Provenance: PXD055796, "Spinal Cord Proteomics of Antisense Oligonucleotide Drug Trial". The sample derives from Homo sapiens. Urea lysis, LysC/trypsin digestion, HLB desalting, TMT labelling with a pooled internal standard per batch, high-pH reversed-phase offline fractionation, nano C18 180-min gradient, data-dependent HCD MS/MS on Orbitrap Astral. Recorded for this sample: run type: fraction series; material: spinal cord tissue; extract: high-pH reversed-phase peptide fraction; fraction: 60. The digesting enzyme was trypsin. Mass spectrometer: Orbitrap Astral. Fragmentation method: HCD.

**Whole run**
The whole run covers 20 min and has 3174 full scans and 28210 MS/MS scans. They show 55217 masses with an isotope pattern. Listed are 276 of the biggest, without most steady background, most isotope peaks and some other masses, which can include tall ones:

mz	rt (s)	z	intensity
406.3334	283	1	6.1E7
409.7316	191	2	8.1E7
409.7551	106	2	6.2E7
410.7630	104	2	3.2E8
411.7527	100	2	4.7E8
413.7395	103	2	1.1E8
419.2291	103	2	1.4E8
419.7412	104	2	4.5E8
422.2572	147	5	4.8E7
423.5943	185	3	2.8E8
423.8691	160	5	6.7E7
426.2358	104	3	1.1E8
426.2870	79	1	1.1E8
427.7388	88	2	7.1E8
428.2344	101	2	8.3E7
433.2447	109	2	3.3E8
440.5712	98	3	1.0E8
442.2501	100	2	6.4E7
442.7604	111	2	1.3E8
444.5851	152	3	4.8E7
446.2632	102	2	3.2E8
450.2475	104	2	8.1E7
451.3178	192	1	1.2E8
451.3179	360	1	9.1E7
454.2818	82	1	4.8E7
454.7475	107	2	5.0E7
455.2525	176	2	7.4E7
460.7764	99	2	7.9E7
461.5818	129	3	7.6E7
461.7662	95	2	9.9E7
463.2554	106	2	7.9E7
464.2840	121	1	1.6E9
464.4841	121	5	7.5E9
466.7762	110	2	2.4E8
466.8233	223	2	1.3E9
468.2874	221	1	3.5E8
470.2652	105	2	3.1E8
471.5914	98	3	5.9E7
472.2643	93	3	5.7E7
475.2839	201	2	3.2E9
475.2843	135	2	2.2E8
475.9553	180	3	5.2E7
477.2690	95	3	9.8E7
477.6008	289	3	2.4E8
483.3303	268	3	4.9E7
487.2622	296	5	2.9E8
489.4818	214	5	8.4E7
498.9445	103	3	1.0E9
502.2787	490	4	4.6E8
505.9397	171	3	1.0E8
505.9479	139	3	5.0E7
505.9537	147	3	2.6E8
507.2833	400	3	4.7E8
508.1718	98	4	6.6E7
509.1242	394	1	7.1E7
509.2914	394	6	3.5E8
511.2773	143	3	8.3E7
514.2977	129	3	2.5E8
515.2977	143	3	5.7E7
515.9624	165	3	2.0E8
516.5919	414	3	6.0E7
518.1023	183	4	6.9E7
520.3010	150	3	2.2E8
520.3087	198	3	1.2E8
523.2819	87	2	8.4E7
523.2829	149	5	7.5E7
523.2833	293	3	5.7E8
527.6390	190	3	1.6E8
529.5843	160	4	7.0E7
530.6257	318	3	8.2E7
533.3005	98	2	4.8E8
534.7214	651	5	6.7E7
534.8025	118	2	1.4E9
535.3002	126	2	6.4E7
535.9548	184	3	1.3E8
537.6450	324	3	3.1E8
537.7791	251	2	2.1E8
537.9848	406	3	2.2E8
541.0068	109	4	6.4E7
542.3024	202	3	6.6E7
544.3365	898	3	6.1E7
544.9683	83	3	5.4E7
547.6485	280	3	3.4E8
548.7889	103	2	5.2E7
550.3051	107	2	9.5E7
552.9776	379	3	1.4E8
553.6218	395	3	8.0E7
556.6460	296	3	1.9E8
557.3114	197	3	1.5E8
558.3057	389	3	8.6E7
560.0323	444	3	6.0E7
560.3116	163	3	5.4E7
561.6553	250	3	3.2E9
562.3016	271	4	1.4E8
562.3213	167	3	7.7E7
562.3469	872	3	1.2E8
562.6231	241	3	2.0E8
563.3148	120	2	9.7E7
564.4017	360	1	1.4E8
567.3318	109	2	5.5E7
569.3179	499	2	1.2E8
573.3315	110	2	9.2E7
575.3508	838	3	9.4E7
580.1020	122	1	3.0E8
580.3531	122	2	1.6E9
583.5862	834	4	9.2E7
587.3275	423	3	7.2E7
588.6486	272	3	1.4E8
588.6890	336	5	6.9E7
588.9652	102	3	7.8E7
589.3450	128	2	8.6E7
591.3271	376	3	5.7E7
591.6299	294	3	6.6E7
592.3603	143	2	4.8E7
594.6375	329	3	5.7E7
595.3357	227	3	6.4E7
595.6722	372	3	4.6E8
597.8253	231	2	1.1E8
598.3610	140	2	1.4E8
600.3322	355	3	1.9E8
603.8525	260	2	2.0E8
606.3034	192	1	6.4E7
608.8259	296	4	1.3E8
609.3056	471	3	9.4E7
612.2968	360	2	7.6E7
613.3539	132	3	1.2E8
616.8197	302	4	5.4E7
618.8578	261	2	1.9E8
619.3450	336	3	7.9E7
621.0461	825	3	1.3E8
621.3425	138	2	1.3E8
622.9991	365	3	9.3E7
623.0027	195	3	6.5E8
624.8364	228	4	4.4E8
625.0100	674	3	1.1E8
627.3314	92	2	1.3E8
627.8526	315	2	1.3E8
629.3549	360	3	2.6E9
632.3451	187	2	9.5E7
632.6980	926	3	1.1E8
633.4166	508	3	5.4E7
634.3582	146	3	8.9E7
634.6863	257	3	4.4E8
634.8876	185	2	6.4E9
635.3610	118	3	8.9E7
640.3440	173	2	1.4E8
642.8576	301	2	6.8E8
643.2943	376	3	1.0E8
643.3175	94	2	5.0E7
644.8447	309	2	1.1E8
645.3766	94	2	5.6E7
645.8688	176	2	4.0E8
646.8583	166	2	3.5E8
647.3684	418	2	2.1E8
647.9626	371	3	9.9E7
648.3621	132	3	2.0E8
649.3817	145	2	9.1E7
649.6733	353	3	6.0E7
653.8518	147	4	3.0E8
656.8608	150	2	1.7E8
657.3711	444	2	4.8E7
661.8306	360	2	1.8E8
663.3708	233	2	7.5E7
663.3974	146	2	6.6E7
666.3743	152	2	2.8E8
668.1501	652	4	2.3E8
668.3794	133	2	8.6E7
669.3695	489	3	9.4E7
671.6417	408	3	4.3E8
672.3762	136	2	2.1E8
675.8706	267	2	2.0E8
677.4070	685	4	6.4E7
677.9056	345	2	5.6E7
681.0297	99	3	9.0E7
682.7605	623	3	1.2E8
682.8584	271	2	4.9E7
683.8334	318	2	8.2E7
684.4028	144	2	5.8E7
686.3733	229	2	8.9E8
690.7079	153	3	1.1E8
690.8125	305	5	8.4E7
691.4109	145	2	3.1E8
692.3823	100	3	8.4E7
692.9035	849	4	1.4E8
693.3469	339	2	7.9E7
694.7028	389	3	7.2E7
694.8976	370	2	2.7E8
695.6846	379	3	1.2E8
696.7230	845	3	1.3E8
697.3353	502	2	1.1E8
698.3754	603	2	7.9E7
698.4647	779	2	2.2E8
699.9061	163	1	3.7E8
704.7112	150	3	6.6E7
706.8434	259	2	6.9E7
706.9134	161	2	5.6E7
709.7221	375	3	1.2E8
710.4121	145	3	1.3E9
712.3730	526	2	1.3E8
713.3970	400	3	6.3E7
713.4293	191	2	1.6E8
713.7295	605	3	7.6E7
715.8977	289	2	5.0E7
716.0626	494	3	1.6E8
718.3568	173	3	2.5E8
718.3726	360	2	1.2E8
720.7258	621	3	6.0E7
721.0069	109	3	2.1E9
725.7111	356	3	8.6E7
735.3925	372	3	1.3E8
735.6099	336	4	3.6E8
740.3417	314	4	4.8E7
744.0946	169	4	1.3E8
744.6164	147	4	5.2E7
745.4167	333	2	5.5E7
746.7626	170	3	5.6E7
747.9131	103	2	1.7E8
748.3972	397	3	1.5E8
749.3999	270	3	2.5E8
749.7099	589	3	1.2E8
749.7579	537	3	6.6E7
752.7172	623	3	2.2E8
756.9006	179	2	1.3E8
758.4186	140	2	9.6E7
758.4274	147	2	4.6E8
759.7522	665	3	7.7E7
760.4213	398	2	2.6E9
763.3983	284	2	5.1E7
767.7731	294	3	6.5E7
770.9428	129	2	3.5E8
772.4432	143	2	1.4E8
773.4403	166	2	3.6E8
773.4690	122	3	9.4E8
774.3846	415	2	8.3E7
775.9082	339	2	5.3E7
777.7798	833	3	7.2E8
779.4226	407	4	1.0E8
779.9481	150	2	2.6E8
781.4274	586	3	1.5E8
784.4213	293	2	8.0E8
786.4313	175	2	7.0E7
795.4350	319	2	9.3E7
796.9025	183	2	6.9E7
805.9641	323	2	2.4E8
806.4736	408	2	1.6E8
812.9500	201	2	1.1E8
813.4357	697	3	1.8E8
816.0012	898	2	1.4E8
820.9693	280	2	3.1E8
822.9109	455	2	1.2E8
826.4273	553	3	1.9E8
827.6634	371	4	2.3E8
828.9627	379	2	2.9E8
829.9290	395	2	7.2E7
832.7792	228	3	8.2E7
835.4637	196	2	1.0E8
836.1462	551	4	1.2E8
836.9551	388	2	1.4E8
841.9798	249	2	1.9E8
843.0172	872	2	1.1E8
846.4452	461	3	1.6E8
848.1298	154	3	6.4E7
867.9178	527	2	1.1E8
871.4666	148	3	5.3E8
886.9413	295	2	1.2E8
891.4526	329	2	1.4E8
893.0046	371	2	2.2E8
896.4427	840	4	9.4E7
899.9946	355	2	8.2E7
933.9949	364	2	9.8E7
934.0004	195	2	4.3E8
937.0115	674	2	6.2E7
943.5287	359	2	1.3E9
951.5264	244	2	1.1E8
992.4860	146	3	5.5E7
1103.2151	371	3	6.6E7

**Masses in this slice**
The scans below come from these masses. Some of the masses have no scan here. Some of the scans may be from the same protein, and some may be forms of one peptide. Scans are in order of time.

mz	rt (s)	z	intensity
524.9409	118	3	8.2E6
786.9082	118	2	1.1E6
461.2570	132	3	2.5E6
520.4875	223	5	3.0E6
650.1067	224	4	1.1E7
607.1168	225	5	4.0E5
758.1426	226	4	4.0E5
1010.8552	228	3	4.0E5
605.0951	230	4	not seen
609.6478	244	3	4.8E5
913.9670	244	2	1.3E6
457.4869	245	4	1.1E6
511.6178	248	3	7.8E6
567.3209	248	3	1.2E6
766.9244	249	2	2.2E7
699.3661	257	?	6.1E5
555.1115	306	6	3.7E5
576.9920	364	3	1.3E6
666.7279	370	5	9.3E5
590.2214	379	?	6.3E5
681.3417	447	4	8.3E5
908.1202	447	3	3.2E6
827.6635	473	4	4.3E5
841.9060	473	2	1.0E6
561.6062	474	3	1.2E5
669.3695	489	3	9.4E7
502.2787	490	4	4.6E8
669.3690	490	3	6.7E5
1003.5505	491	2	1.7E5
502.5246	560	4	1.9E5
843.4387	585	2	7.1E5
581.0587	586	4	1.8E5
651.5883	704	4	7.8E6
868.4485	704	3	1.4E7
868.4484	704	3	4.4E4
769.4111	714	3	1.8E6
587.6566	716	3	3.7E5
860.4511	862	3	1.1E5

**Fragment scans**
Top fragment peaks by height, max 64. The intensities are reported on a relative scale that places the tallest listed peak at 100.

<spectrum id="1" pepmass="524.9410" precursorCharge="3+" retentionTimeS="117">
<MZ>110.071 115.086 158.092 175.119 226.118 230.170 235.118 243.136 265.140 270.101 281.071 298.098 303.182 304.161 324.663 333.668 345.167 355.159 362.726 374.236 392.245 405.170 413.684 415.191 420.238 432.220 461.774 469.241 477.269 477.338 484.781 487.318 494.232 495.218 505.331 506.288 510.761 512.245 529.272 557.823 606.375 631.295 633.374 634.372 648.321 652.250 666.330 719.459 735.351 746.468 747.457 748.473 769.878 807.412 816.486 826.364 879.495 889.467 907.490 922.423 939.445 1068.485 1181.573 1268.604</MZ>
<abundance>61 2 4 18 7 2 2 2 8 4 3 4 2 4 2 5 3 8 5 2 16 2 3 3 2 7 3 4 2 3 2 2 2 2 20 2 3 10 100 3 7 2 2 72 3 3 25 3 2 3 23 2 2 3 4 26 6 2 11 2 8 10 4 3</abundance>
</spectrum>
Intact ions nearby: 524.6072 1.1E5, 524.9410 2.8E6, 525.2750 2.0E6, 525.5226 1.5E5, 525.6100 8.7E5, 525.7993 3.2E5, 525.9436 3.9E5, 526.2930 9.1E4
Labelled peaks: 175.119 (y1 +R), 304.161 (y2 +E), 432.220 (y3 +Q), 529.272 (y4 +P), 265.140 (y4++), 666.330 (y5 +H), 333.668 (y5++), 826.364 (y6 +C(cam)), 413.684 (y6++), 939.445 (y7 +I), 1068.485 (y8 +E), 1181.573 (y9 +L), 392.245 (b1 +(tmtpro)-S), 505.331 (b2 +L), 634.372 (b3 +E), 747.457 (b4 +I), 907.490 (b5 +C(cam)), 158.092 (y1-NH3), 415.191 (y3-NH3), 512.245 (y4-NH3), 648.321 (y5-H2O), 324.663 (y5-H2O++), 405.170 (y6-NH3++), 922.423 (y7-NH3), 487.318 (b2-H2O), 477.338 (a2), 606.375 (a3), 719.459 (a4), 879.495 (a5), 226.118 (internal PQ), 235.118 (internal HP), 243.136 (internal LE), 270.101 (internal C(cam)H-CO), 298.098 (internal C(cam)H), 355.159 (internal PQE), 110.071 (Imm-H)
Top candidate: (tmtpro)-SLEIC(cam)HPQER
P(correct): 0.99
From: Acyl-coenzyme A thioesterase 9, mitochondrial (ACOT9, Q9Y305)

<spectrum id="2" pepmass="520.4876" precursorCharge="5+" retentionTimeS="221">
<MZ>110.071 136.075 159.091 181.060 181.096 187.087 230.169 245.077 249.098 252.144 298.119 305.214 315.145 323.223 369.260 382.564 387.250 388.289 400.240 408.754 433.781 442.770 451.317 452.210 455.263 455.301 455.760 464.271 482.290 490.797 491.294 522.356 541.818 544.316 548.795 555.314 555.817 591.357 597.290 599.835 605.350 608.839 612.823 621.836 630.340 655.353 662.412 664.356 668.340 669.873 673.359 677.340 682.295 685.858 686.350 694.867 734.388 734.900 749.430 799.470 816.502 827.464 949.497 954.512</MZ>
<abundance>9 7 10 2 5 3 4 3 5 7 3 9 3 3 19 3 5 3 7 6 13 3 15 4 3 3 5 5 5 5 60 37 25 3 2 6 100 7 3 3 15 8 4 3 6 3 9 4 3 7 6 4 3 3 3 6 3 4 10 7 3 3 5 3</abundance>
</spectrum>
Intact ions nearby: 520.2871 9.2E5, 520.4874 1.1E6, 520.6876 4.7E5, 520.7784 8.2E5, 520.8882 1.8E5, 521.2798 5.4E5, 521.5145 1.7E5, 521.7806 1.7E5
Labelled peaks: 451.317 (y1 +K(tmtpro)), 522.356 (y2 +A), 630.340 (y7++), 694.867 (y8++ +E), 369.260 (b1++ +(tmtpro)-K(tmtpro)), 433.781 (b2++ +E), 491.294 (b3++ +D), 555.817 (b4++ +E), 605.350 (b5++ +V), 669.873 (b6++ +E), 734.388 (b7++ +E), 464.271 (y5-NH3++), 621.836 (y7-NH3++), 685.858 (y8-H2O++), 686.350 (y8-NH3++), 482.290 (b3-H2O++), 245.077 (internal ED), 110.071 (Imm-H), 159.091 (Imm-W), 305.214 (tag ion)
Top candidate: (tmtpro)-K(tmtpro)EDEVEEWQ(deam)HRAK(tmtpro) isolated at M+1
P(correct): 0.90
From: Ezrin (EZR, P15311)

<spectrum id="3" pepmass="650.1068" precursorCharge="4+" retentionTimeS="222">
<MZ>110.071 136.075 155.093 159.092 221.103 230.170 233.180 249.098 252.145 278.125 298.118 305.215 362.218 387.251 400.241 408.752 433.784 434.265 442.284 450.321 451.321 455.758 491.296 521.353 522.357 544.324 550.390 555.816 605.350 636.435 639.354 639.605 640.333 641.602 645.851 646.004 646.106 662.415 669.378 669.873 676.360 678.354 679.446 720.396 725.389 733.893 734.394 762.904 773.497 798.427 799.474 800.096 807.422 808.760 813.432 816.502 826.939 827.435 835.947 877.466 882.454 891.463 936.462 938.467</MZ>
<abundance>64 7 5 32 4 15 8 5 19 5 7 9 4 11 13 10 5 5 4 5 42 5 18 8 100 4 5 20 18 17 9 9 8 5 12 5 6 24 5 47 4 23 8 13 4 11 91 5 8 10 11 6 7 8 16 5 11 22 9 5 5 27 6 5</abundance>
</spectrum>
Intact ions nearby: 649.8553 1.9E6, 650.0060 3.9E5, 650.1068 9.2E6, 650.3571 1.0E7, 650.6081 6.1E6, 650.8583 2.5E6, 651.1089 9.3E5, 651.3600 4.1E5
Labelled peaks: 451.321 (y1 +K(tmtpro)), 522.357 (y2 +A), 433.784 (b2++ +(tmtpro)-K(tmtpro)E), 491.296 (b3++ +D), 555.816 (b4++ +E), 605.350 (b5++ +V), 669.873 (b6++ +E), 734.394 (b7++ +E), 827.435 (b8++ +W), 725.389 (b7-H2O++), 645.851 (precursor-NH3++++), 110.071 (Imm-H), 159.092 (Imm-W), 305.215 (tag ion), 646.106 (precursor-NH3++++ iso1)
Top candidate: (tmtpro)-K(tmtpro)EDEVEEWQ(deam)HRAK(tmtpro)
P(correct): 0.80
Alternative assignments: (tmtpro)-K(tmtpro)EDEVEEWQHRAK(tmtpro) isolated at M+1 (confidence 0.10)
The 1 Da shift has two readings: isotope or deamidation.
From: Ezrin (EZR, P15311)

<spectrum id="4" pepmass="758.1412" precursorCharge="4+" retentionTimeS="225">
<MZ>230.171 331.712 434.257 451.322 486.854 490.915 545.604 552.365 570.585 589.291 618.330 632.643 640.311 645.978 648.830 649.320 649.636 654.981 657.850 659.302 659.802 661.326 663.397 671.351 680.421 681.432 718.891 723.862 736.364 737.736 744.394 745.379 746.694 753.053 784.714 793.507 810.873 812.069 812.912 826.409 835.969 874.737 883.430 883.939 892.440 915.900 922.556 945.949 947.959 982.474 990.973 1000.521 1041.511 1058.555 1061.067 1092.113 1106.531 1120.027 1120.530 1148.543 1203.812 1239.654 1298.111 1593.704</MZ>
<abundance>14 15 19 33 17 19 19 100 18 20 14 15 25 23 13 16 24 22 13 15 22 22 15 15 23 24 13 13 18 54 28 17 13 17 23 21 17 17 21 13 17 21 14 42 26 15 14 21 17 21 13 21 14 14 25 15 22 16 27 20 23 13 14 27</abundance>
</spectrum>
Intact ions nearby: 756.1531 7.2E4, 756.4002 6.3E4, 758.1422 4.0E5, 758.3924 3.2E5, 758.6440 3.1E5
Labelled peaks: 451.322 (y1 +K(tmtpro)), 552.365 (y2 +T), 680.421 (y3 +Q), 793.507 (y4 +L), 922.556 (y5 +E), 744.394 (b9++), 663.397 (y3-NH3), 331.712 (y3-H2O++)
Top candidate: (tmtpro)-QLQHDREEFYNQSQELQTK(tmtpro)
P(correct): 0.90
From: Hamartin (TSC1, Q92574)

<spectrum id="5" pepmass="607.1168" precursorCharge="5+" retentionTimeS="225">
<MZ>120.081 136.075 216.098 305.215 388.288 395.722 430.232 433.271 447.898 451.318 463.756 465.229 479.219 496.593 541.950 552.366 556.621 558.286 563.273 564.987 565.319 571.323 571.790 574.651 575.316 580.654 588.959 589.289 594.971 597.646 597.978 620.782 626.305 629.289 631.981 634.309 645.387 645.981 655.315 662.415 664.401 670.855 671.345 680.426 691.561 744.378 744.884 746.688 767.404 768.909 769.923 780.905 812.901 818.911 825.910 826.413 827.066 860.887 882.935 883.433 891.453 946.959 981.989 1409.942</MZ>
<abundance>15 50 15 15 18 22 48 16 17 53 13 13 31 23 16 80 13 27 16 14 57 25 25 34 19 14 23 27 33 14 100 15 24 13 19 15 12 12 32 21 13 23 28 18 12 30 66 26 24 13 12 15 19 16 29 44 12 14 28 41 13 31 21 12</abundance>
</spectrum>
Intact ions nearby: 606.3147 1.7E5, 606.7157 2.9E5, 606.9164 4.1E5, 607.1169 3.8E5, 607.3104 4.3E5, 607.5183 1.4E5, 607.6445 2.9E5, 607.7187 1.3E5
Labelled peaks: 451.318 (y1 +K(tmtpro)), 552.366 (y2 +T), 680.426 (y3 +Q), 433.271 (b1 +(tmtpro)-Q), 463.756 (b5++), 670.855 (b8++ +REE), 744.378 (b9++ +F), 496.593 (b9+++), 825.910 (b10++ +Y), 882.935 (b11++ +N), 588.959 (b11+++), 946.959 (b12++ +Q), 662.415 (y3-H2O), 120.081 (Imm-F), 136.075 (Imm-Y), 305.215 (tag ion), 589.289 (b11+++ iso1), 744.884 (b9++ iso1), 826.413 (b10++ iso1), 883.433 (b11++ iso1)
Top candidate: (tmtpro)-QLQHDREEFYNQSQELQTK(tmtpro) isolated at M+2
P(correct): 0.99
From: Hamartin (TSC1, Q92574)

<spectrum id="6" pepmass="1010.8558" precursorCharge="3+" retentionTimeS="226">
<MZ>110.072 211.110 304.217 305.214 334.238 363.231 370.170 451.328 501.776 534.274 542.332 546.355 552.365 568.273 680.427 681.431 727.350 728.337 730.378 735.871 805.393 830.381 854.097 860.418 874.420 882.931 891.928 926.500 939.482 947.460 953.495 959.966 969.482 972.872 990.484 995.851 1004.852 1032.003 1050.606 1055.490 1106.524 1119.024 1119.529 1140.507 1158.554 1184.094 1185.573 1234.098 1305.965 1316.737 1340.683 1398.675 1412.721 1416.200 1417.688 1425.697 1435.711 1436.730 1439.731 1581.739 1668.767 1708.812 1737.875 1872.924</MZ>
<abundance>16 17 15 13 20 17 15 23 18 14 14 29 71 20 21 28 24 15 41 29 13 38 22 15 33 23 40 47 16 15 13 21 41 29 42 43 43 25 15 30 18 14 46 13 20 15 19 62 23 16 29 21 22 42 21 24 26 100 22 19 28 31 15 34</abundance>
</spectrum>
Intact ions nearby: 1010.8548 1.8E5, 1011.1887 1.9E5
Labelled peaks: 552.365 (y2 +TK(tmtpro)), 680.427 (y3 +Q), 1050.606 (y6 +QEL), 546.355 (b2 +(tmtpro)-QL), 926.500 (b5 +QHD), 1340.683 (b8 +REE), 882.931 (b11++ +FYN), 990.484 (b13++ +QS), 1119.024 (b15++ +QE), 1234.098 (y17-NH3++), 735.871 (b9-NH3++), 874.420 (b11-NH3++), 1004.852 (precursor-NH3+++), 110.072 (Imm-H), 305.214 (tag ion), 681.431 (y3 iso1), 1119.529 (b15++ iso1)
Top candidate: (tmtpro)-QLQHDREEFYNQSQELQTK(tmtpro) isolated at M+1
P(correct): 0.99
From: Hamartin (TSC1, Q92574)

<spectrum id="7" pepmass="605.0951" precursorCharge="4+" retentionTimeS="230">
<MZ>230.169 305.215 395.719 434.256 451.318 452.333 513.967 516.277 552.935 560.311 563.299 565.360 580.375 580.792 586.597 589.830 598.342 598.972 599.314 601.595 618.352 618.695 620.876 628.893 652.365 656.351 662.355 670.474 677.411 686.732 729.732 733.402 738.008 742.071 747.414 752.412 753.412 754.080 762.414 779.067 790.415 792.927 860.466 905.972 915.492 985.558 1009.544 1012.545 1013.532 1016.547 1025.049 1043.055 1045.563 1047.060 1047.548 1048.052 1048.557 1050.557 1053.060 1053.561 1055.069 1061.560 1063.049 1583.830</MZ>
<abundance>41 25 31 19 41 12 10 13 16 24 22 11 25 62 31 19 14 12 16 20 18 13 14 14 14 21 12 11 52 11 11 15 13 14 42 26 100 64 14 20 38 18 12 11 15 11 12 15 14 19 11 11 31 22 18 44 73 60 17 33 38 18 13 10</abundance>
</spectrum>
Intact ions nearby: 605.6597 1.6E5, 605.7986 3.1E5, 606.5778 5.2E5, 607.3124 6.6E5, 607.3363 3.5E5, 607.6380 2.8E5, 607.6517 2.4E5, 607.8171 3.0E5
Labelled peaks: 451.318 (y1 +K(tmtpro)), 677.411 (y3 +PE), 628.893 (y5++ +K(tmtpro)F), 513.967 (y8+++ +PAD), 618.695 (y11+++ +ARS), 434.256 (b1 +(tmtpro)-E), 563.299 (b2 +E), 395.719 (b4++ +AR), 1045.563 (b7 +SPA), 580.792 (b8++ +D), 305.215 (tag ion)
Top candidate: (tmtpro)-EEARSPADK(tmtpro)FPEK(tmtpro) isolated at M+1
P(correct): 0.99
From: Neurofilament heavy polypeptide (NEFH, P12036)

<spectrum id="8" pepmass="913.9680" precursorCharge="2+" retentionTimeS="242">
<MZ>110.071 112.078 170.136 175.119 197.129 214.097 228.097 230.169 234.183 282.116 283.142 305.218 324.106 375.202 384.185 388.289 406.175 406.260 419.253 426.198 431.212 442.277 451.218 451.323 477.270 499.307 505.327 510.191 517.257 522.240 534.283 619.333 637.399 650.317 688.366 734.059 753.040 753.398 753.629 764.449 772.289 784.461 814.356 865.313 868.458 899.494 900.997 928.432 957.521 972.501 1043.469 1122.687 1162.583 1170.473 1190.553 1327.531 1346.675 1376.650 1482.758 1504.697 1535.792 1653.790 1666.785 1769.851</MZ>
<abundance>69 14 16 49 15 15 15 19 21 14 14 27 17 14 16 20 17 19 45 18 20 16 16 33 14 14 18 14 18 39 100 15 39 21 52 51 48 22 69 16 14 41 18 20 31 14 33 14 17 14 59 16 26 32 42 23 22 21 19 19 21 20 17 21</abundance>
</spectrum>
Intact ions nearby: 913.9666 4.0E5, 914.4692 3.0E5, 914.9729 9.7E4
Labelled peaks: 451.323 (y1 +K(tmtpro)), 637.399 (y2 +W), 784.461 (y3 +F), 899.494 (y4 +D), 419.253 (b1 +(tmtpro)-N), 534.283 (b2 +D), 928.432 (b5 +HQE), 1043.469 (b6 +D), 522.240 (b6++), 1190.553 (b7 +F), 517.257 (b2-NH3), 510.191 (internal DHQE), 110.071 (Imm-H)
Top candidate: (tmtpro)-NDHQEDFWK(tmtpro)
P(correct): 0.99
From: Aminopeptidase B (RNPEP, Q9H4A4)

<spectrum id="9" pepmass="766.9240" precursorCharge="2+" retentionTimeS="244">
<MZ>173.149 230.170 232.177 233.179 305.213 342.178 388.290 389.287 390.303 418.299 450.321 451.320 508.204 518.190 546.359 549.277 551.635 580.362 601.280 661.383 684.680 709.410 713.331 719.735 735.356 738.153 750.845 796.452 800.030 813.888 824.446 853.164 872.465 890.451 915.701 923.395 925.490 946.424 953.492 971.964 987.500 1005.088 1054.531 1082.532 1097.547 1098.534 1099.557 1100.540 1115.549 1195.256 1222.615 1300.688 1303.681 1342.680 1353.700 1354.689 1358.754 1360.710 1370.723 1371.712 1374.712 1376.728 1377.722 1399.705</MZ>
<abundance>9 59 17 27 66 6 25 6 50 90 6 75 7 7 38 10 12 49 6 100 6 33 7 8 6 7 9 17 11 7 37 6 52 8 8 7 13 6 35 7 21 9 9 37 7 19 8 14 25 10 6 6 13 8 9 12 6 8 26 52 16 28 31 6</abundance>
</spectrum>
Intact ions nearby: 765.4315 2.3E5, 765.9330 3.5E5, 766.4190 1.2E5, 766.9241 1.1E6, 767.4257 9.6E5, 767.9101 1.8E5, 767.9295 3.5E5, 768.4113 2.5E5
Labelled peaks: 451.320 (y1 +K(tmtpro)), 580.362 (y2 +E), 709.410 (y3 +E), 872.465 (y4 +Y), 987.500 (y5 +D), 1115.549 (y6 +Q), 418.299 (b1 +(tmtpro)-L), 546.359 (b2 +Q), 661.383 (b3 +D), 824.446 (b4 +Y), 953.492 (b5 +E), 1082.532 (b6 +E), 1097.547 (y6-H2O), 1098.534 (y6-NH3), 549.277 (y6-H2O++), 390.303 (a1), 796.452 (a4), 925.490 (a5), 1054.531 (a6), 305.213 (tag ion)
Top candidate: (tmtpro)-LQDYEEK(tmtpro)
P(correct): 0.99
From: Ezrin (EZR, P15311)

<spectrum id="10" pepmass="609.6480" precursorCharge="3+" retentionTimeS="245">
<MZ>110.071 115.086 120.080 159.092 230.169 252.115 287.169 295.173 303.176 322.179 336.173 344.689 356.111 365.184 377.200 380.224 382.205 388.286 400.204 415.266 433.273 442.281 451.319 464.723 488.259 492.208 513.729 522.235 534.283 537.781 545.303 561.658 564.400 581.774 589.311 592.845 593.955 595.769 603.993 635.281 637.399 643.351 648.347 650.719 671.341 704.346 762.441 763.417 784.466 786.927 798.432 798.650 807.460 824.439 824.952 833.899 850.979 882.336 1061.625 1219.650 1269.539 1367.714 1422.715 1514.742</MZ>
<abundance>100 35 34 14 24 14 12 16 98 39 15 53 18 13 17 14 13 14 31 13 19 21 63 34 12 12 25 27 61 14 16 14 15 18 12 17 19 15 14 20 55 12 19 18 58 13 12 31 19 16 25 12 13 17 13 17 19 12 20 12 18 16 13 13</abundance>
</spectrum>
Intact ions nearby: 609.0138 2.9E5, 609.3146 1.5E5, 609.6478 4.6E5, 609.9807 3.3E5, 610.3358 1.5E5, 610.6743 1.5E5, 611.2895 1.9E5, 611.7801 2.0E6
Same neutral mass as scan 8, in a different charge state and at about the same time. Shared peaks include that scan's b2, b6++, y1, y2 and y3.
Labelled peaks: 451.319 (y1 +K(tmtpro)), 637.399 (y2 +W), 784.466 (y3 +F), 534.283 (b2 +(tmtpro)-ND), 671.341 (b3 +H), 336.173 (b3++), 400.204 (b4++ +Q), 464.723 (b5++ +E), 522.235 (b6++ +D), 595.769 (b7++ +F), 513.729 (b6-NH3++), 643.351 (a3), 110.071 (Imm-H), 120.080 (Imm-F), 159.092 (Imm-W)
Top candidate: (tmtpro)-NDHQEDFWK(tmtpro)
P(correct): 0.99
From: Aminopeptidase B (RNPEP, Q9H4A4)

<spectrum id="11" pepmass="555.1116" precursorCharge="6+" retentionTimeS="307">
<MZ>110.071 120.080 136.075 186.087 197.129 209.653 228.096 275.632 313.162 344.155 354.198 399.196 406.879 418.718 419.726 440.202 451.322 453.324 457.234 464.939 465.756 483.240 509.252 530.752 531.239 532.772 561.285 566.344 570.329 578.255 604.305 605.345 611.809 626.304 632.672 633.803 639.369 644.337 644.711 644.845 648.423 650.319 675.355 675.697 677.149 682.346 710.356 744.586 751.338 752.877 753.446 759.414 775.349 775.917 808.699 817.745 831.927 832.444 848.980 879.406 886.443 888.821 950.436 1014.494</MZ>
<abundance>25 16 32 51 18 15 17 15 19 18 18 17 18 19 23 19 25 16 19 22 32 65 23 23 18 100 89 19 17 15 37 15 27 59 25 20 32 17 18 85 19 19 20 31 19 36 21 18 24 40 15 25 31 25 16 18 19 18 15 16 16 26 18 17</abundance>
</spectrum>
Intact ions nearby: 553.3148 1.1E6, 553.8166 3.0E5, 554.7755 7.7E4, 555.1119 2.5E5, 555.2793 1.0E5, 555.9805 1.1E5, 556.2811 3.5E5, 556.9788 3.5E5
Labelled peaks: 604.305 (y5), 751.338 (y6 +M(ox)), 879.406 (y7 +Q), 440.202 (y7++), 950.436 (y8 +A), 775.349 (y15++), 354.198 (b3++ +(tmtpro)-HHQ), 418.718 (b4++ +E), 483.240 (b5++ +E), 532.772 (b6++ +V), 561.285 (b7++ +G), 682.346 (b9++ +EL), 1014.494 (y9-CH4SO), 530.752 (y9-H2O++), 531.239 (y9-NH3++), 399.196 (internal AQAQ), 110.071 (Imm-H)
Top candidate: (tmtpro)-HHQEEVGELLGQIQGSGAAQAQM(ox)QAETR isolated at M+2
P(correct): 0.90
From: Neurofilament heavy polypeptide (NEFH, P12036)

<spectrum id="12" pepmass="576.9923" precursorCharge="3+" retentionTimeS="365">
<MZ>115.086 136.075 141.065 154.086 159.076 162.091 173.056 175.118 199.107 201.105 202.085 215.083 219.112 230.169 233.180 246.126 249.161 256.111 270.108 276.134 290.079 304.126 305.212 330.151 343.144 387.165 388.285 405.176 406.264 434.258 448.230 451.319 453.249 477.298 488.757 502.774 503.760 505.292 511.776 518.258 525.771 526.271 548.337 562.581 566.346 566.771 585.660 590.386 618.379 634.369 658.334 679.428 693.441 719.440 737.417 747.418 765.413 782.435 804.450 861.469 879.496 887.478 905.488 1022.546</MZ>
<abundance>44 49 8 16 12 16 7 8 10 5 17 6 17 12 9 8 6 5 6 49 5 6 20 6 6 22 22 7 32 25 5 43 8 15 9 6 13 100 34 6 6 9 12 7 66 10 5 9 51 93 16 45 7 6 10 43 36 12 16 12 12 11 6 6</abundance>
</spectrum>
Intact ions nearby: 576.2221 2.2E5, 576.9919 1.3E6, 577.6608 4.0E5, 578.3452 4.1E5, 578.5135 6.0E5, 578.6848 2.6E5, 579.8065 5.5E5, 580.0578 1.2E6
Labelled peaks: none
Top candidate: unidentified

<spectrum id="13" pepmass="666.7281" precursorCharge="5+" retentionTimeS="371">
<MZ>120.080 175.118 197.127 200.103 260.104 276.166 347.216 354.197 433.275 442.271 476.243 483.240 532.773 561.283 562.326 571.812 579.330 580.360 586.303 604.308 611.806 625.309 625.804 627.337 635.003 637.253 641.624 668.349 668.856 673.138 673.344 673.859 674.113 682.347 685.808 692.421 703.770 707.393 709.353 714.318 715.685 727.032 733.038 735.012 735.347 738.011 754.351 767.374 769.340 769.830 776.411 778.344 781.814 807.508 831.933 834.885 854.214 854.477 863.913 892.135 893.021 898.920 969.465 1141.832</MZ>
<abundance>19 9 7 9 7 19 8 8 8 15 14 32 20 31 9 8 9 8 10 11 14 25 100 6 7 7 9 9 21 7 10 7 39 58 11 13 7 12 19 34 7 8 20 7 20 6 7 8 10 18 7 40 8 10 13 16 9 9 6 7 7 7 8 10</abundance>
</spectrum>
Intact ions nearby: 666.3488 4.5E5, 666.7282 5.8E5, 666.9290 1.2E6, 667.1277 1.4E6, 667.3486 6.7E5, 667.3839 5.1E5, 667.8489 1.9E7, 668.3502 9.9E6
Labelled peaks: none
Top candidate: unknown

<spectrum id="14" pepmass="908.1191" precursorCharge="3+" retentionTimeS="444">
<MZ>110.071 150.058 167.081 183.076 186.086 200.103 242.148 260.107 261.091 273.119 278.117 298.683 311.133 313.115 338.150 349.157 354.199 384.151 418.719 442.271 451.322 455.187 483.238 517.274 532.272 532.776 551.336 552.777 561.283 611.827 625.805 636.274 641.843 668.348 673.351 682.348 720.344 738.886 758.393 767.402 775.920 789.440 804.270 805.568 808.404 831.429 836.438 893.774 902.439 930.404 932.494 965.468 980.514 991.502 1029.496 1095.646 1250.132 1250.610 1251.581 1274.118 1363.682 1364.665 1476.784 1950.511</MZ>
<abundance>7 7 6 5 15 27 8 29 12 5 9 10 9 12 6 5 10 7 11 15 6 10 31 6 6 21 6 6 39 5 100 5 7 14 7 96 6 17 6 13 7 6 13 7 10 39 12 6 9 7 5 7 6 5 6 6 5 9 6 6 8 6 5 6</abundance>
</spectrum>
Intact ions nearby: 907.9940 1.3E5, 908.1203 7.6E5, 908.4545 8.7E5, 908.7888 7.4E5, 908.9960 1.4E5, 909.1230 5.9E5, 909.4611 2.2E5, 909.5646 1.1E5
Labelled peaks: 150.058 (y1 +M), 278.117 (y2 +Q), 349.157 (y3 +A), 442.271 (b1 +(tmtpro)-H), 354.199 (b3++ +HQ), 836.438 (b4 +E), 418.719 (b4++), 965.468 (b5 +E), 483.238 (b5++), 532.776 (b6++ +V), 561.283 (b7++ +G), 1250.610 (b8 +E), 625.805 (b8++), 1363.682 (b9 +L), 682.348 (b9++), 1476.784 (b10 +L), 738.886 (b10++), 767.402 (b11++ +G), 831.429 (b12++ +Q), 980.514 (b15++ +IQG), 260.107 (y2-H2O), 261.091 (y2-NH3), 930.404 (y10-H2O), 552.777 (b7-NH3++), 673.351 (b9-H2O++), 758.393 (b11-H2O++), 551.336 (a2), 902.439 (precursor-NH3+++), 186.086 (internal GQ), 200.103 (internal AQ), 242.148 (internal QI), 273.119 (internal QGS), 110.071 (Imm-H)
Top candidate: (tmtpro)-HHQEEVGELLGQIQGSGAAQAQM
P(correct): 0.99
From: Neurofilament heavy polypeptide (NEFH, P12036)

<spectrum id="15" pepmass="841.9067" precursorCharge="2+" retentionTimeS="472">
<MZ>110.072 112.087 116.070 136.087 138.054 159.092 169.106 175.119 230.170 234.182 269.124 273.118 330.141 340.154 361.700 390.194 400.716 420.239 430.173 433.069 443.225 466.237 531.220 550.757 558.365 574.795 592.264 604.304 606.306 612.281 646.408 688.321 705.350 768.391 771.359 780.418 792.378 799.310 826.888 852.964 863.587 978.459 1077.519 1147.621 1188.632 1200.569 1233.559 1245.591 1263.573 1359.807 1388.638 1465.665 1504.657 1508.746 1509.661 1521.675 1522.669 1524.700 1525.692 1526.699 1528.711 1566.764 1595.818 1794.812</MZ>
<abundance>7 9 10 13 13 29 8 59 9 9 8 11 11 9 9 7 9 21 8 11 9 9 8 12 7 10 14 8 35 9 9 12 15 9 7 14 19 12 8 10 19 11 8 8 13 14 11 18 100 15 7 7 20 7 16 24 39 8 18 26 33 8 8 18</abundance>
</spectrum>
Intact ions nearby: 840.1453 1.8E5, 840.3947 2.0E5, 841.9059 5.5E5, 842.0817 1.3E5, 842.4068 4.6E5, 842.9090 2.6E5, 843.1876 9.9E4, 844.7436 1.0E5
Labelled peaks: 175.119 (y1 +R), 604.304 (y6), 705.350 (y7 +T), 1077.519 (y9 +WW), 1263.573 (y11 +GE), 420.239 (b1 +(tmtpro)-D), 606.306 (b3 +GE), 792.378 (b4 +W), 978.459 (b5 +W), 273.118 (y2-NH3), 330.141 (y3-NH3), 443.225 (y4-NH3), 688.321 (y7-NH3), 112.087 (Imm-R-NH3), 159.092 (Imm-W)
Top candidate: (tmtpro)-DGEWWTGSIGDR
P(correct): 0.99
From: Intersectin-2 (ITSN2, Q9NZM3)

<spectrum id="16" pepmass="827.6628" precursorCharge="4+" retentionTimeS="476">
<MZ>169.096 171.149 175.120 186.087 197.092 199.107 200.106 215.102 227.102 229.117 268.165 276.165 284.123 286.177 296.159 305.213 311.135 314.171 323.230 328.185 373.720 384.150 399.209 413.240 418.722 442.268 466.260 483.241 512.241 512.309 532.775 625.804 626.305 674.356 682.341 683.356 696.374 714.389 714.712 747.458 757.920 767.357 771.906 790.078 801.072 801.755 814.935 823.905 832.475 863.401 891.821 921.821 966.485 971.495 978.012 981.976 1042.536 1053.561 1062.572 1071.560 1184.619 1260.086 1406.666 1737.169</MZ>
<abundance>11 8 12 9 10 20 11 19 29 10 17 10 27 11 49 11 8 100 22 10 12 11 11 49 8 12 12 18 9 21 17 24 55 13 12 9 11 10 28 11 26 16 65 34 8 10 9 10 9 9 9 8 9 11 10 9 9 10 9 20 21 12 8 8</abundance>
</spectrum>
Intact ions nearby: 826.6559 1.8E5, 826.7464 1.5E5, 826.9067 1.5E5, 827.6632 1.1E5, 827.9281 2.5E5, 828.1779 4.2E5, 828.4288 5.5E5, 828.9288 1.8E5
Compared with scan 14, this peptide measures about 585.29 Da heavier. Shared peaks include that scan's b1, b4++, b5++, b6++, b8++ and b9++. Moved by the same mass: scan 14's y2 to 863.401 (y7 here).
Labelled peaks: 175.120 (y1 +R), 276.165 (y2 +T), 863.401 (y7), 767.357 (y15++), 823.905 (y16++ +I), 442.268 (b1 +(tmtpro)-H), 418.722 (b4++ +HQE), 483.241 (b5++ +E), 532.775 (b6++ +V), 625.804 (b8++ +GE), 682.341 (b9++ +L), 971.495 (b15-H2O++), 305.213 (tag ion)
Top candidate: (tmtpro)-HHQEEVGELLGQIQGSGAAQAQMQAETR
P(correct): 0.90
From: Neurofilament heavy polypeptide (NEFH, P12036)

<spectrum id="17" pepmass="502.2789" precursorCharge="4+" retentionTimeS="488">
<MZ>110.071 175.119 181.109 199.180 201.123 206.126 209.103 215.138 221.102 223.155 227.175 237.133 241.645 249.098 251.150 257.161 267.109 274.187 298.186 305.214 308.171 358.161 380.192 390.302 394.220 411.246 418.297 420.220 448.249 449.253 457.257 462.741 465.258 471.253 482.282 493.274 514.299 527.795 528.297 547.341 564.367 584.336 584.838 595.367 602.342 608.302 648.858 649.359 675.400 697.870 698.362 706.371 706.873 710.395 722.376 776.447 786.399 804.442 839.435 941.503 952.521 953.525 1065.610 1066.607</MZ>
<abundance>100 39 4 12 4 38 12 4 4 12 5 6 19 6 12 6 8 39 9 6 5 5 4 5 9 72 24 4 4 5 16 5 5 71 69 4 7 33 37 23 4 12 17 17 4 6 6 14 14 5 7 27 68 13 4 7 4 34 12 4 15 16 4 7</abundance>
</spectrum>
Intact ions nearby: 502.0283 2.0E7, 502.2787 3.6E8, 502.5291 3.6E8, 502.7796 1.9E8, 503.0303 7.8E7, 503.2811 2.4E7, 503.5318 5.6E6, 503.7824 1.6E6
Labelled peaks: 175.119 (y1 +R), 274.187 (y2 +V), 411.246 (y3 +H), 206.126 (y3++), 482.282 (y4 +A), 241.645 (y4++), 595.367 (y5 +I), 298.186 (y5++), 710.395 (y6 +D), 839.435 (y7 +E), 420.220 (y7++), 952.521 (y8 +L), 1065.610 (y9 +L), 418.297 (b1 +(tmtpro)-L), 547.341 (b2 +E), 675.400 (b3 +Q), 804.442 (b4 +E), 941.503 (b5 +H), 471.253 (b5++), 527.795 (b6++ +L), 584.336 (b7++ +L), 648.858 (b8++ +E), 706.371 (b9++ +D), 257.161 (y2-NH3), 394.220 (y3-NH3), 465.258 (y4-NH3), 786.399 (y13-NH3++), 462.741 (b5-NH3++), 390.302 (a1), 776.447 (a4), 181.109 (internal AH-CO), 199.180 (internal LL-CO), 209.103 (internal AH), 223.155 (internal HL-CO), 227.175 (internal LL), 237.133 (internal HV), 249.098 (internal EH-H2O), 251.150 (internal HL), 267.109 (internal EH), 308.171 (internal AHV), 358.161 (internal LED), 380.192 (internal EHL), 493.274 (internal EHLL), 110.071 (Imm-H), 305.214 (tag ion), 528.297 (b6++ iso1), 584.838 (b7++ iso1), 953.525 (y8 iso1)
Top candidate: (tmtpro)-LEQEHLLEDIAHVR
P(correct): 0.99
From: Neurofilament heavy polypeptide (NEFH, P12036)

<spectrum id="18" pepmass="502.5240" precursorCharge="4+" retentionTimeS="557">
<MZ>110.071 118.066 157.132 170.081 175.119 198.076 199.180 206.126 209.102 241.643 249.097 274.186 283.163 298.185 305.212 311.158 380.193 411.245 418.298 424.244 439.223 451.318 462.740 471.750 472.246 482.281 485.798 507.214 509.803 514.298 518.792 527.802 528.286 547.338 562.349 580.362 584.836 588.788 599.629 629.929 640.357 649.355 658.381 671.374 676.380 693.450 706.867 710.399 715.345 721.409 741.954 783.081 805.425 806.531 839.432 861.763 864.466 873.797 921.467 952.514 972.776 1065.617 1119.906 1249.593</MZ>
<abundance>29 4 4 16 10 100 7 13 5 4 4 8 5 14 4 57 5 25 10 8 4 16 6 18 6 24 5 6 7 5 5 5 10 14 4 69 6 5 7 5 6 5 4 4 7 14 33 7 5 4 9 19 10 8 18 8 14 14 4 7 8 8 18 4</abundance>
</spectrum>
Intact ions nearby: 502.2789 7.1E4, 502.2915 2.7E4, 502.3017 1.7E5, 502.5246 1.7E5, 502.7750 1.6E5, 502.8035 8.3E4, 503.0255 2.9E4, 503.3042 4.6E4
Compared with scan 17, the neutral mass is about 0.98 Da heavier. Shared peaks include scan 17's y3++, y4, y4++, y5++, y6, y7, y8 and y9. Moved by the same mass, divided by the ion's charge: scan 17's b3 to 676.380, b4 to 805.425, b5++ to 471.750, b6++ to 528.286, b7++ to 584.836.
Labelled peaks: 175.119 (y1 +R), 274.186 (y2 +V), 411.245 (y3 +H), 206.126 (y3++), 482.281 (y4 +A), 241.643 (y4++), 298.185 (y5++ +I), 710.399 (y6 +D), 839.432 (y7 +E), 952.514 (y8 +L), 1065.617 (y9 +L), 418.298 (b1 +(tmtpro)-L), 547.338 (b2 +E), 676.380 (b3 +Q(deam)), 805.425 (b4 +E), 471.750 (b5++ +H), 528.286 (b6++ +L), 584.836 (b7++ +L), 649.355 (b8++ +E), 706.867 (b9++ +D), 658.381 (b3-H2O), 462.740 (b5-H2O++), 640.357 (b8-H2O++), 380.193 (internal EHL), 110.071 (Imm-H), 305.212 (tag ion)
Top candidate: (tmtpro)-LEQ(deam)EHLLEDIAHVR
P(correct): 0.99
From: Neurofilament heavy polypeptide (NEFH, P12036)

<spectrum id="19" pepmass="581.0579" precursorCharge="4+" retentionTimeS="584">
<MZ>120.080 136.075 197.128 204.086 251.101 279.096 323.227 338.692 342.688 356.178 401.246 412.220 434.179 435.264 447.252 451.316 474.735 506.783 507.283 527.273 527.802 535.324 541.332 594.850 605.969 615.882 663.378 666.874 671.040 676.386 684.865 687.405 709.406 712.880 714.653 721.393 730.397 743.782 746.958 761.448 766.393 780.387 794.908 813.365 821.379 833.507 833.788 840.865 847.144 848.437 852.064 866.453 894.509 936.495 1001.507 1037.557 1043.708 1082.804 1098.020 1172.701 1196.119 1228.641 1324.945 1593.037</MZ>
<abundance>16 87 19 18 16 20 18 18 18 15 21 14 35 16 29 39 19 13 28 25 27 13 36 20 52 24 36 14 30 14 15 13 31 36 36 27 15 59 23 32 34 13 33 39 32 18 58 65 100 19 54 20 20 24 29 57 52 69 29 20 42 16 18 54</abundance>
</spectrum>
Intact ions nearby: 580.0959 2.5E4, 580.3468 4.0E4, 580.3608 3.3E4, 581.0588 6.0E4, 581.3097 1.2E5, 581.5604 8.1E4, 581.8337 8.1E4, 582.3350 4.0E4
Labelled peaks: none
Top candidate: unidentified

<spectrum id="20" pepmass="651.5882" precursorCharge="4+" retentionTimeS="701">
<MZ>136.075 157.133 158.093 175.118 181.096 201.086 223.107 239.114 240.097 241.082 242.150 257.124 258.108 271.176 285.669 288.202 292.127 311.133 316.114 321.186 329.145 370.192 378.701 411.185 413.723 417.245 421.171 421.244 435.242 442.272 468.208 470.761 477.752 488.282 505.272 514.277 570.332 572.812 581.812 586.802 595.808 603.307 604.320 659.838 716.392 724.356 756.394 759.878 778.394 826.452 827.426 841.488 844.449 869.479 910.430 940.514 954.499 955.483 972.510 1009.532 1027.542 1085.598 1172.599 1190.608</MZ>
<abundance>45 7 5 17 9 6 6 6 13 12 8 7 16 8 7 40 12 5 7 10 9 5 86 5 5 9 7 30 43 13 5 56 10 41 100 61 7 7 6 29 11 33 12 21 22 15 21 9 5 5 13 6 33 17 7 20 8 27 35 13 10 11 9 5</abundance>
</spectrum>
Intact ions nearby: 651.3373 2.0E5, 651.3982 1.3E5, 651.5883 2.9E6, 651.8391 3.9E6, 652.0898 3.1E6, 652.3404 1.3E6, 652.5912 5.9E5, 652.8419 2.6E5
Labelled peaks: 175.118 (y1 +R), 288.202 (y2 +L), 417.245 (y3 +E), 488.282 (y4 +A), 603.307 (y5 +D), 716.392 (y6 +L), 844.449 (y7 +Q), 972.510 (y8 +Q), 1085.598 (y9 +I), 442.272 (b1 +(tmtpro)-H), 570.332 (b2 +Q), 285.669 (b2++), 321.186 (b3++ +A), 756.394 (b4 +D), 378.701 (b4++), 869.479 (b5 +I), 435.242 (b5++), 940.514 (b6 +A), 470.761 (b6++), 1027.542 (b7 +S), 514.277 (b7++), 1190.608 (b8 +Y), 595.808 (b8++), 659.838 (b9++ +Q), 724.356 (b10++ +E), 759.878 (b11++ +A), 158.093 (y1-NH3), 271.176 (y2-NH3), 827.426 (y7-NH3), 413.723 (y7-H2O++), 954.499 (y8-H2O), 955.483 (y8-NH3), 477.752 (y8-H2O++), 1009.532 (b7-H2O), 505.272 (b7-H2O++), 1172.599 (b8-H2O), 586.802 (b8-H2O++), 841.488 (a5), 201.086 (internal EA), 240.097 (internal QE-H2O), 242.150 (internal IQ), 257.124 (internal QQ), 258.108 (internal QE), 292.127 (internal YQ), 311.133 (internal QEA-H2O), 316.114 (internal DAE), 329.145 (internal QEA), 421.171 (internal YQE), 136.075 (Imm-Y)
Top candidate: (tmtpro)-HQADIASYQEAIQQLDAELR
P(correct): 0.99
From: Neurofilament heavy polypeptide (NEFH, P12036)

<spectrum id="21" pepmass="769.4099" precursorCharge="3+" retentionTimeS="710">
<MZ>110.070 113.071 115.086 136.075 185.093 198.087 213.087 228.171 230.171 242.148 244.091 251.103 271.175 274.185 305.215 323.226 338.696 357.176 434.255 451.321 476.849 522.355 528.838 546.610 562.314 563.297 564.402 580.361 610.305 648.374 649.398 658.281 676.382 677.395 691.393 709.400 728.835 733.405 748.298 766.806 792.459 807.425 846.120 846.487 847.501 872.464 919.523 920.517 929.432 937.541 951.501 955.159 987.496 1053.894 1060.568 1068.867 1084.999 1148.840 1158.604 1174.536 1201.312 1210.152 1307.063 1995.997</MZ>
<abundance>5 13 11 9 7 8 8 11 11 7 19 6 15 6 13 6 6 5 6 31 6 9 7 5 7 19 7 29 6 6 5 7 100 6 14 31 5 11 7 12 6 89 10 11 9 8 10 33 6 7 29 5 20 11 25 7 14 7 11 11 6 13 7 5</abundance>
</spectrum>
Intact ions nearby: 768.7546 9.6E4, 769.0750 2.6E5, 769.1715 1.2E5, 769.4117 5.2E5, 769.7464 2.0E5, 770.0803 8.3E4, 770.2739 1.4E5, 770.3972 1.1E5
Labelled peaks: 451.321 (y1 +K(tmtpro)), 580.361 (y2 +E), 709.400 (y3 +E), 872.464 (y4 +Y), 987.496 (y5 +D), 434.255 (b1 +(tmtpro)-E), 563.297 (b2 +E), 676.382 (b3 +L), 807.425 (b4 +M), 920.517 (b5 +L), 691.393 (y3-H2O), 136.075 (Imm-Y), 305.215 (tag ion)
Top candidate: (tmtpro)-EELMLRLQ(deam)DYEEK(tmtpro) isolated at M+1
P(correct): 0.85
Alternative assignments: something unlisted (confidence 0.15)
From: Ezrin (EZR, P15311)

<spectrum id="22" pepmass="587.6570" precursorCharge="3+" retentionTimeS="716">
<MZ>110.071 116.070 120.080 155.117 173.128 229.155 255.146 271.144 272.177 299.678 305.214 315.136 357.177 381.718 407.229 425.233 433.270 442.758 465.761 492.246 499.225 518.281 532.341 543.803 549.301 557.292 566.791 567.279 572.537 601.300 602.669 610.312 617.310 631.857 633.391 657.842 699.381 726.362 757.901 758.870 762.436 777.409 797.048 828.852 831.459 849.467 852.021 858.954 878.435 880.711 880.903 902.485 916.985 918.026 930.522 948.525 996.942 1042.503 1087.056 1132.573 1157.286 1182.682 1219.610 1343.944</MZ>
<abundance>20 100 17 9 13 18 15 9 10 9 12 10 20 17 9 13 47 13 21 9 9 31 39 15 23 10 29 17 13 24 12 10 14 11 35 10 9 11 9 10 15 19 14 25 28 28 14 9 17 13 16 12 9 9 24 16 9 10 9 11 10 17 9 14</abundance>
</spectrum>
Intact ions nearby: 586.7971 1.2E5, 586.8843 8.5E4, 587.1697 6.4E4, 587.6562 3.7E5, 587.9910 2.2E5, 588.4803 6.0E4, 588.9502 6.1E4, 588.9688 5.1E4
Labelled peaks: 116.070 (y1 +P), 229.155 (y2 +L), 433.270 (b1 +(tmtpro)-Q), 532.341 (b2 +V), 633.391 (b3 +T), 762.436 (b4 +E), 849.467 (b5 +S), 948.525 (b6 +V), 1132.573 (b8 +SD(-h2o)), 1219.610 (b9 +S), 831.459 (b5-H2O), 930.522 (b6-H2O), 305.214 (tag ion)
Top candidate: (tmtpro)-QVTESVSD(-h2o)SITVLP
P(correct): 0.50
Alternative assignments: (tmtpro)-QVTESVS(-h2o)DSITVLP (confidence 0.30); (tmtpro)-QVTESVSDS(-h2o)ITVLP (confidence 0.10)
The peaks do not settle the modification site.
From: Protein CutA (CUTA, O60888)

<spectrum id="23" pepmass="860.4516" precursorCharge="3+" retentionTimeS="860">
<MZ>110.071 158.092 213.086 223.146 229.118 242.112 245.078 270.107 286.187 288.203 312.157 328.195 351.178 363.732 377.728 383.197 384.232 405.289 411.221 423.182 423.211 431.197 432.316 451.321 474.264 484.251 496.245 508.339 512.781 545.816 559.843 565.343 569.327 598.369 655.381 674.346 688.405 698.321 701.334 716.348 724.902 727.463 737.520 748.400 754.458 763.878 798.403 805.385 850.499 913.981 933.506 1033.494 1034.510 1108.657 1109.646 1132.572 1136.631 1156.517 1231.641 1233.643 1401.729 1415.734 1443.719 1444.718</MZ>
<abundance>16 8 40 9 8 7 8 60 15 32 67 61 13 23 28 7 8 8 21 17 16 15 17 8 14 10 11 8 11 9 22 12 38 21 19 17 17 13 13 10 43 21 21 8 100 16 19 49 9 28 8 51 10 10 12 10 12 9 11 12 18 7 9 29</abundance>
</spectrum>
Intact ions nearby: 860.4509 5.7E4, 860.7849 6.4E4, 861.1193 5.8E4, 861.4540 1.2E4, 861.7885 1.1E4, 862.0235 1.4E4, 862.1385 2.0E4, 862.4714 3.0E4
Labelled peaks: 288.203 (y2 +LR), 474.264 (y4 +AD), 674.346 (y6 +AE), 805.385 (y7 +M), 1033.494 (y9 +VE), 1132.572 (y10 +V), 1231.641 (y11 +V), 1443.719 (y13 +PD), 598.369 (b3 +(tmtpro)-VGH), 655.381 (b4 +G), 328.195 (b4++), 754.458 (b5 +V), 377.728 (b5++), 1136.631 (b9), 158.092 (y1-NH3), 798.403 (y15-H2O++), 270.107 (internal PDG), 312.157 (internal VPD), 351.178 (internal GHGV), 411.221 (internal PDVV), 431.197 (internal VEMA), 110.071 (Imm-H)
Top candidate: (tmtpro)-VGHGVPDGIPDVVVEMAEADLR
P(correct): 0.99
From: Stomatin-like protein 1 (STOML1, Q9UBI4)

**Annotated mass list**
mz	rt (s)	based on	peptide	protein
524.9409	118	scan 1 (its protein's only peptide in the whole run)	(tmtpro)-SLEIC(cam)HPQER	ACOT9 (rests on one peptide)
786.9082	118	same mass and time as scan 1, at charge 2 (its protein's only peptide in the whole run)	(tmtpro)-SLEIC(cam)HPQER	ACOT9 (rests on one peptide)
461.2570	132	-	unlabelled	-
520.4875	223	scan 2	(tmtpro)-K(tmtpro)EDEVEEWQ(deam)HRAK(tmtpro) isolated at M+1	EZR
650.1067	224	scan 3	(tmtpro)-K(tmtpro)EDEVEEWQ(deam)HRAK(tmtpro) (uncertain)	EZR
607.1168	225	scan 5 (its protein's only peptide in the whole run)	(tmtpro)-QLQHDREEFYNQSQELQTK(tmtpro) isolated at M+2	TSC1 (rests on one peptide)
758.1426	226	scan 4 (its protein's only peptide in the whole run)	(tmtpro)-QLQHDREEFYNQSQELQTK(tmtpro)	TSC1 (rests on one peptide)
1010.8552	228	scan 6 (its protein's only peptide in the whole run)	(tmtpro)-QLQHDREEFYNQSQELQTK(tmtpro) isolated at M+1	TSC1 (rests on one peptide)
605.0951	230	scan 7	(tmtpro)-EEARSPADK(tmtpro)FPEK(tmtpro) isolated at M+1	NEFH
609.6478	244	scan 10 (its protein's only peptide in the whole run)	(tmtpro)-NDHQEDFWK(tmtpro)	RNPEP (rests on one peptide)
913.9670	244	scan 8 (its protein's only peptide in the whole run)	(tmtpro)-NDHQEDFWK(tmtpro)	RNPEP (rests on one peptide)
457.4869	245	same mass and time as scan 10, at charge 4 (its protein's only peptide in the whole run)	(tmtpro)-NDHQEDFWK(tmtpro)	RNPEP (rests on one peptide)
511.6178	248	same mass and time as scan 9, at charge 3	(tmtpro)-LQDYEEK(tmtpro)	EZR
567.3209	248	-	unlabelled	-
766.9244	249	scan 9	(tmtpro)-LQDYEEK(tmtpro)	EZR
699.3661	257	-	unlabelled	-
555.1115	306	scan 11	(tmtpro)-HHQEEVGELLGQIQGSGAAQAQM(ox)QAETR isolated at M+2	NEFH
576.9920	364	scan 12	unlabelled	-
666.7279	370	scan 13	unlabelled	-
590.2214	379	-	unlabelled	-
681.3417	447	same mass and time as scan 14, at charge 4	(tmtpro)-HHQEEVGELLGQIQGSGAAQAQM	NEFH
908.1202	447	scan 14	(tmtpro)-HHQEEVGELLGQIQGSGAAQAQM	NEFH
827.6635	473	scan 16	(tmtpro)-HHQEEVGELLGQIQGSGAAQAQMQAETR	NEFH
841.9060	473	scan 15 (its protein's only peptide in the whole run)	(tmtpro)-DGEWWTGSIGDR	ITSN2 (rests on one peptide)
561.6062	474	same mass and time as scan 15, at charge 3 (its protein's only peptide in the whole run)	(tmtpro)-DGEWWTGSIGDR	ITSN2 (rests on one peptide)
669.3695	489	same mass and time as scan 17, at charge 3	(tmtpro)-LEQEHLLEDIAHVR	NEFH
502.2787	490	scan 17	(tmtpro)-LEQEHLLEDIAHVR	NEFH
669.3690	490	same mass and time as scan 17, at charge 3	(tmtpro)-LEQEHLLEDIAHVR	NEFH
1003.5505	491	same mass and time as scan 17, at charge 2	(tmtpro)-LEQEHLLEDIAHVR	NEFH
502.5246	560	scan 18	(tmtpro)-LEQ(deam)EHLLEDIAHVR	NEFH
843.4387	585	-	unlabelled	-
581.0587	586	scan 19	unlabelled	-
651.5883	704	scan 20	(tmtpro)-HQADIASYQEAIQQLDAELR	NEFH
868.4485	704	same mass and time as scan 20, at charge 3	(tmtpro)-HQADIASYQEAIQQLDAELR	NEFH
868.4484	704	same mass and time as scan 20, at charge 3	(tmtpro)-HQADIASYQEAIQQLDAELR	NEFH
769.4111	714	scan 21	(tmtpro)-EELMLRLQ(deam)DYEEK(tmtpro) isolated at M+1	EZR
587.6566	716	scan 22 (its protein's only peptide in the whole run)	(tmtpro)-QVTESVSD(-h2o)SITVLP (site uncertain)	CUTA (rests on one peptide)
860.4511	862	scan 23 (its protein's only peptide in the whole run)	(tmtpro)-VGHGVPDGIPDVVVEMAEADLR	STOML1 (rests on one peptide)

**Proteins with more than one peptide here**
- Scans 2, 3, 9 and 21: 3 peptides of Ezrin (EZR, P15311). These scans cover residues 345-357 and 438-450 of its 586 residues.
- Scans 7, 11, 14, 16, 17, 18 and 20: 5 peptides of Neurofilament heavy polypeptide (NEFH, P12036). These scans cover residues 169-182, 233-260, 353-372 and 772-784 of its 1020 residues.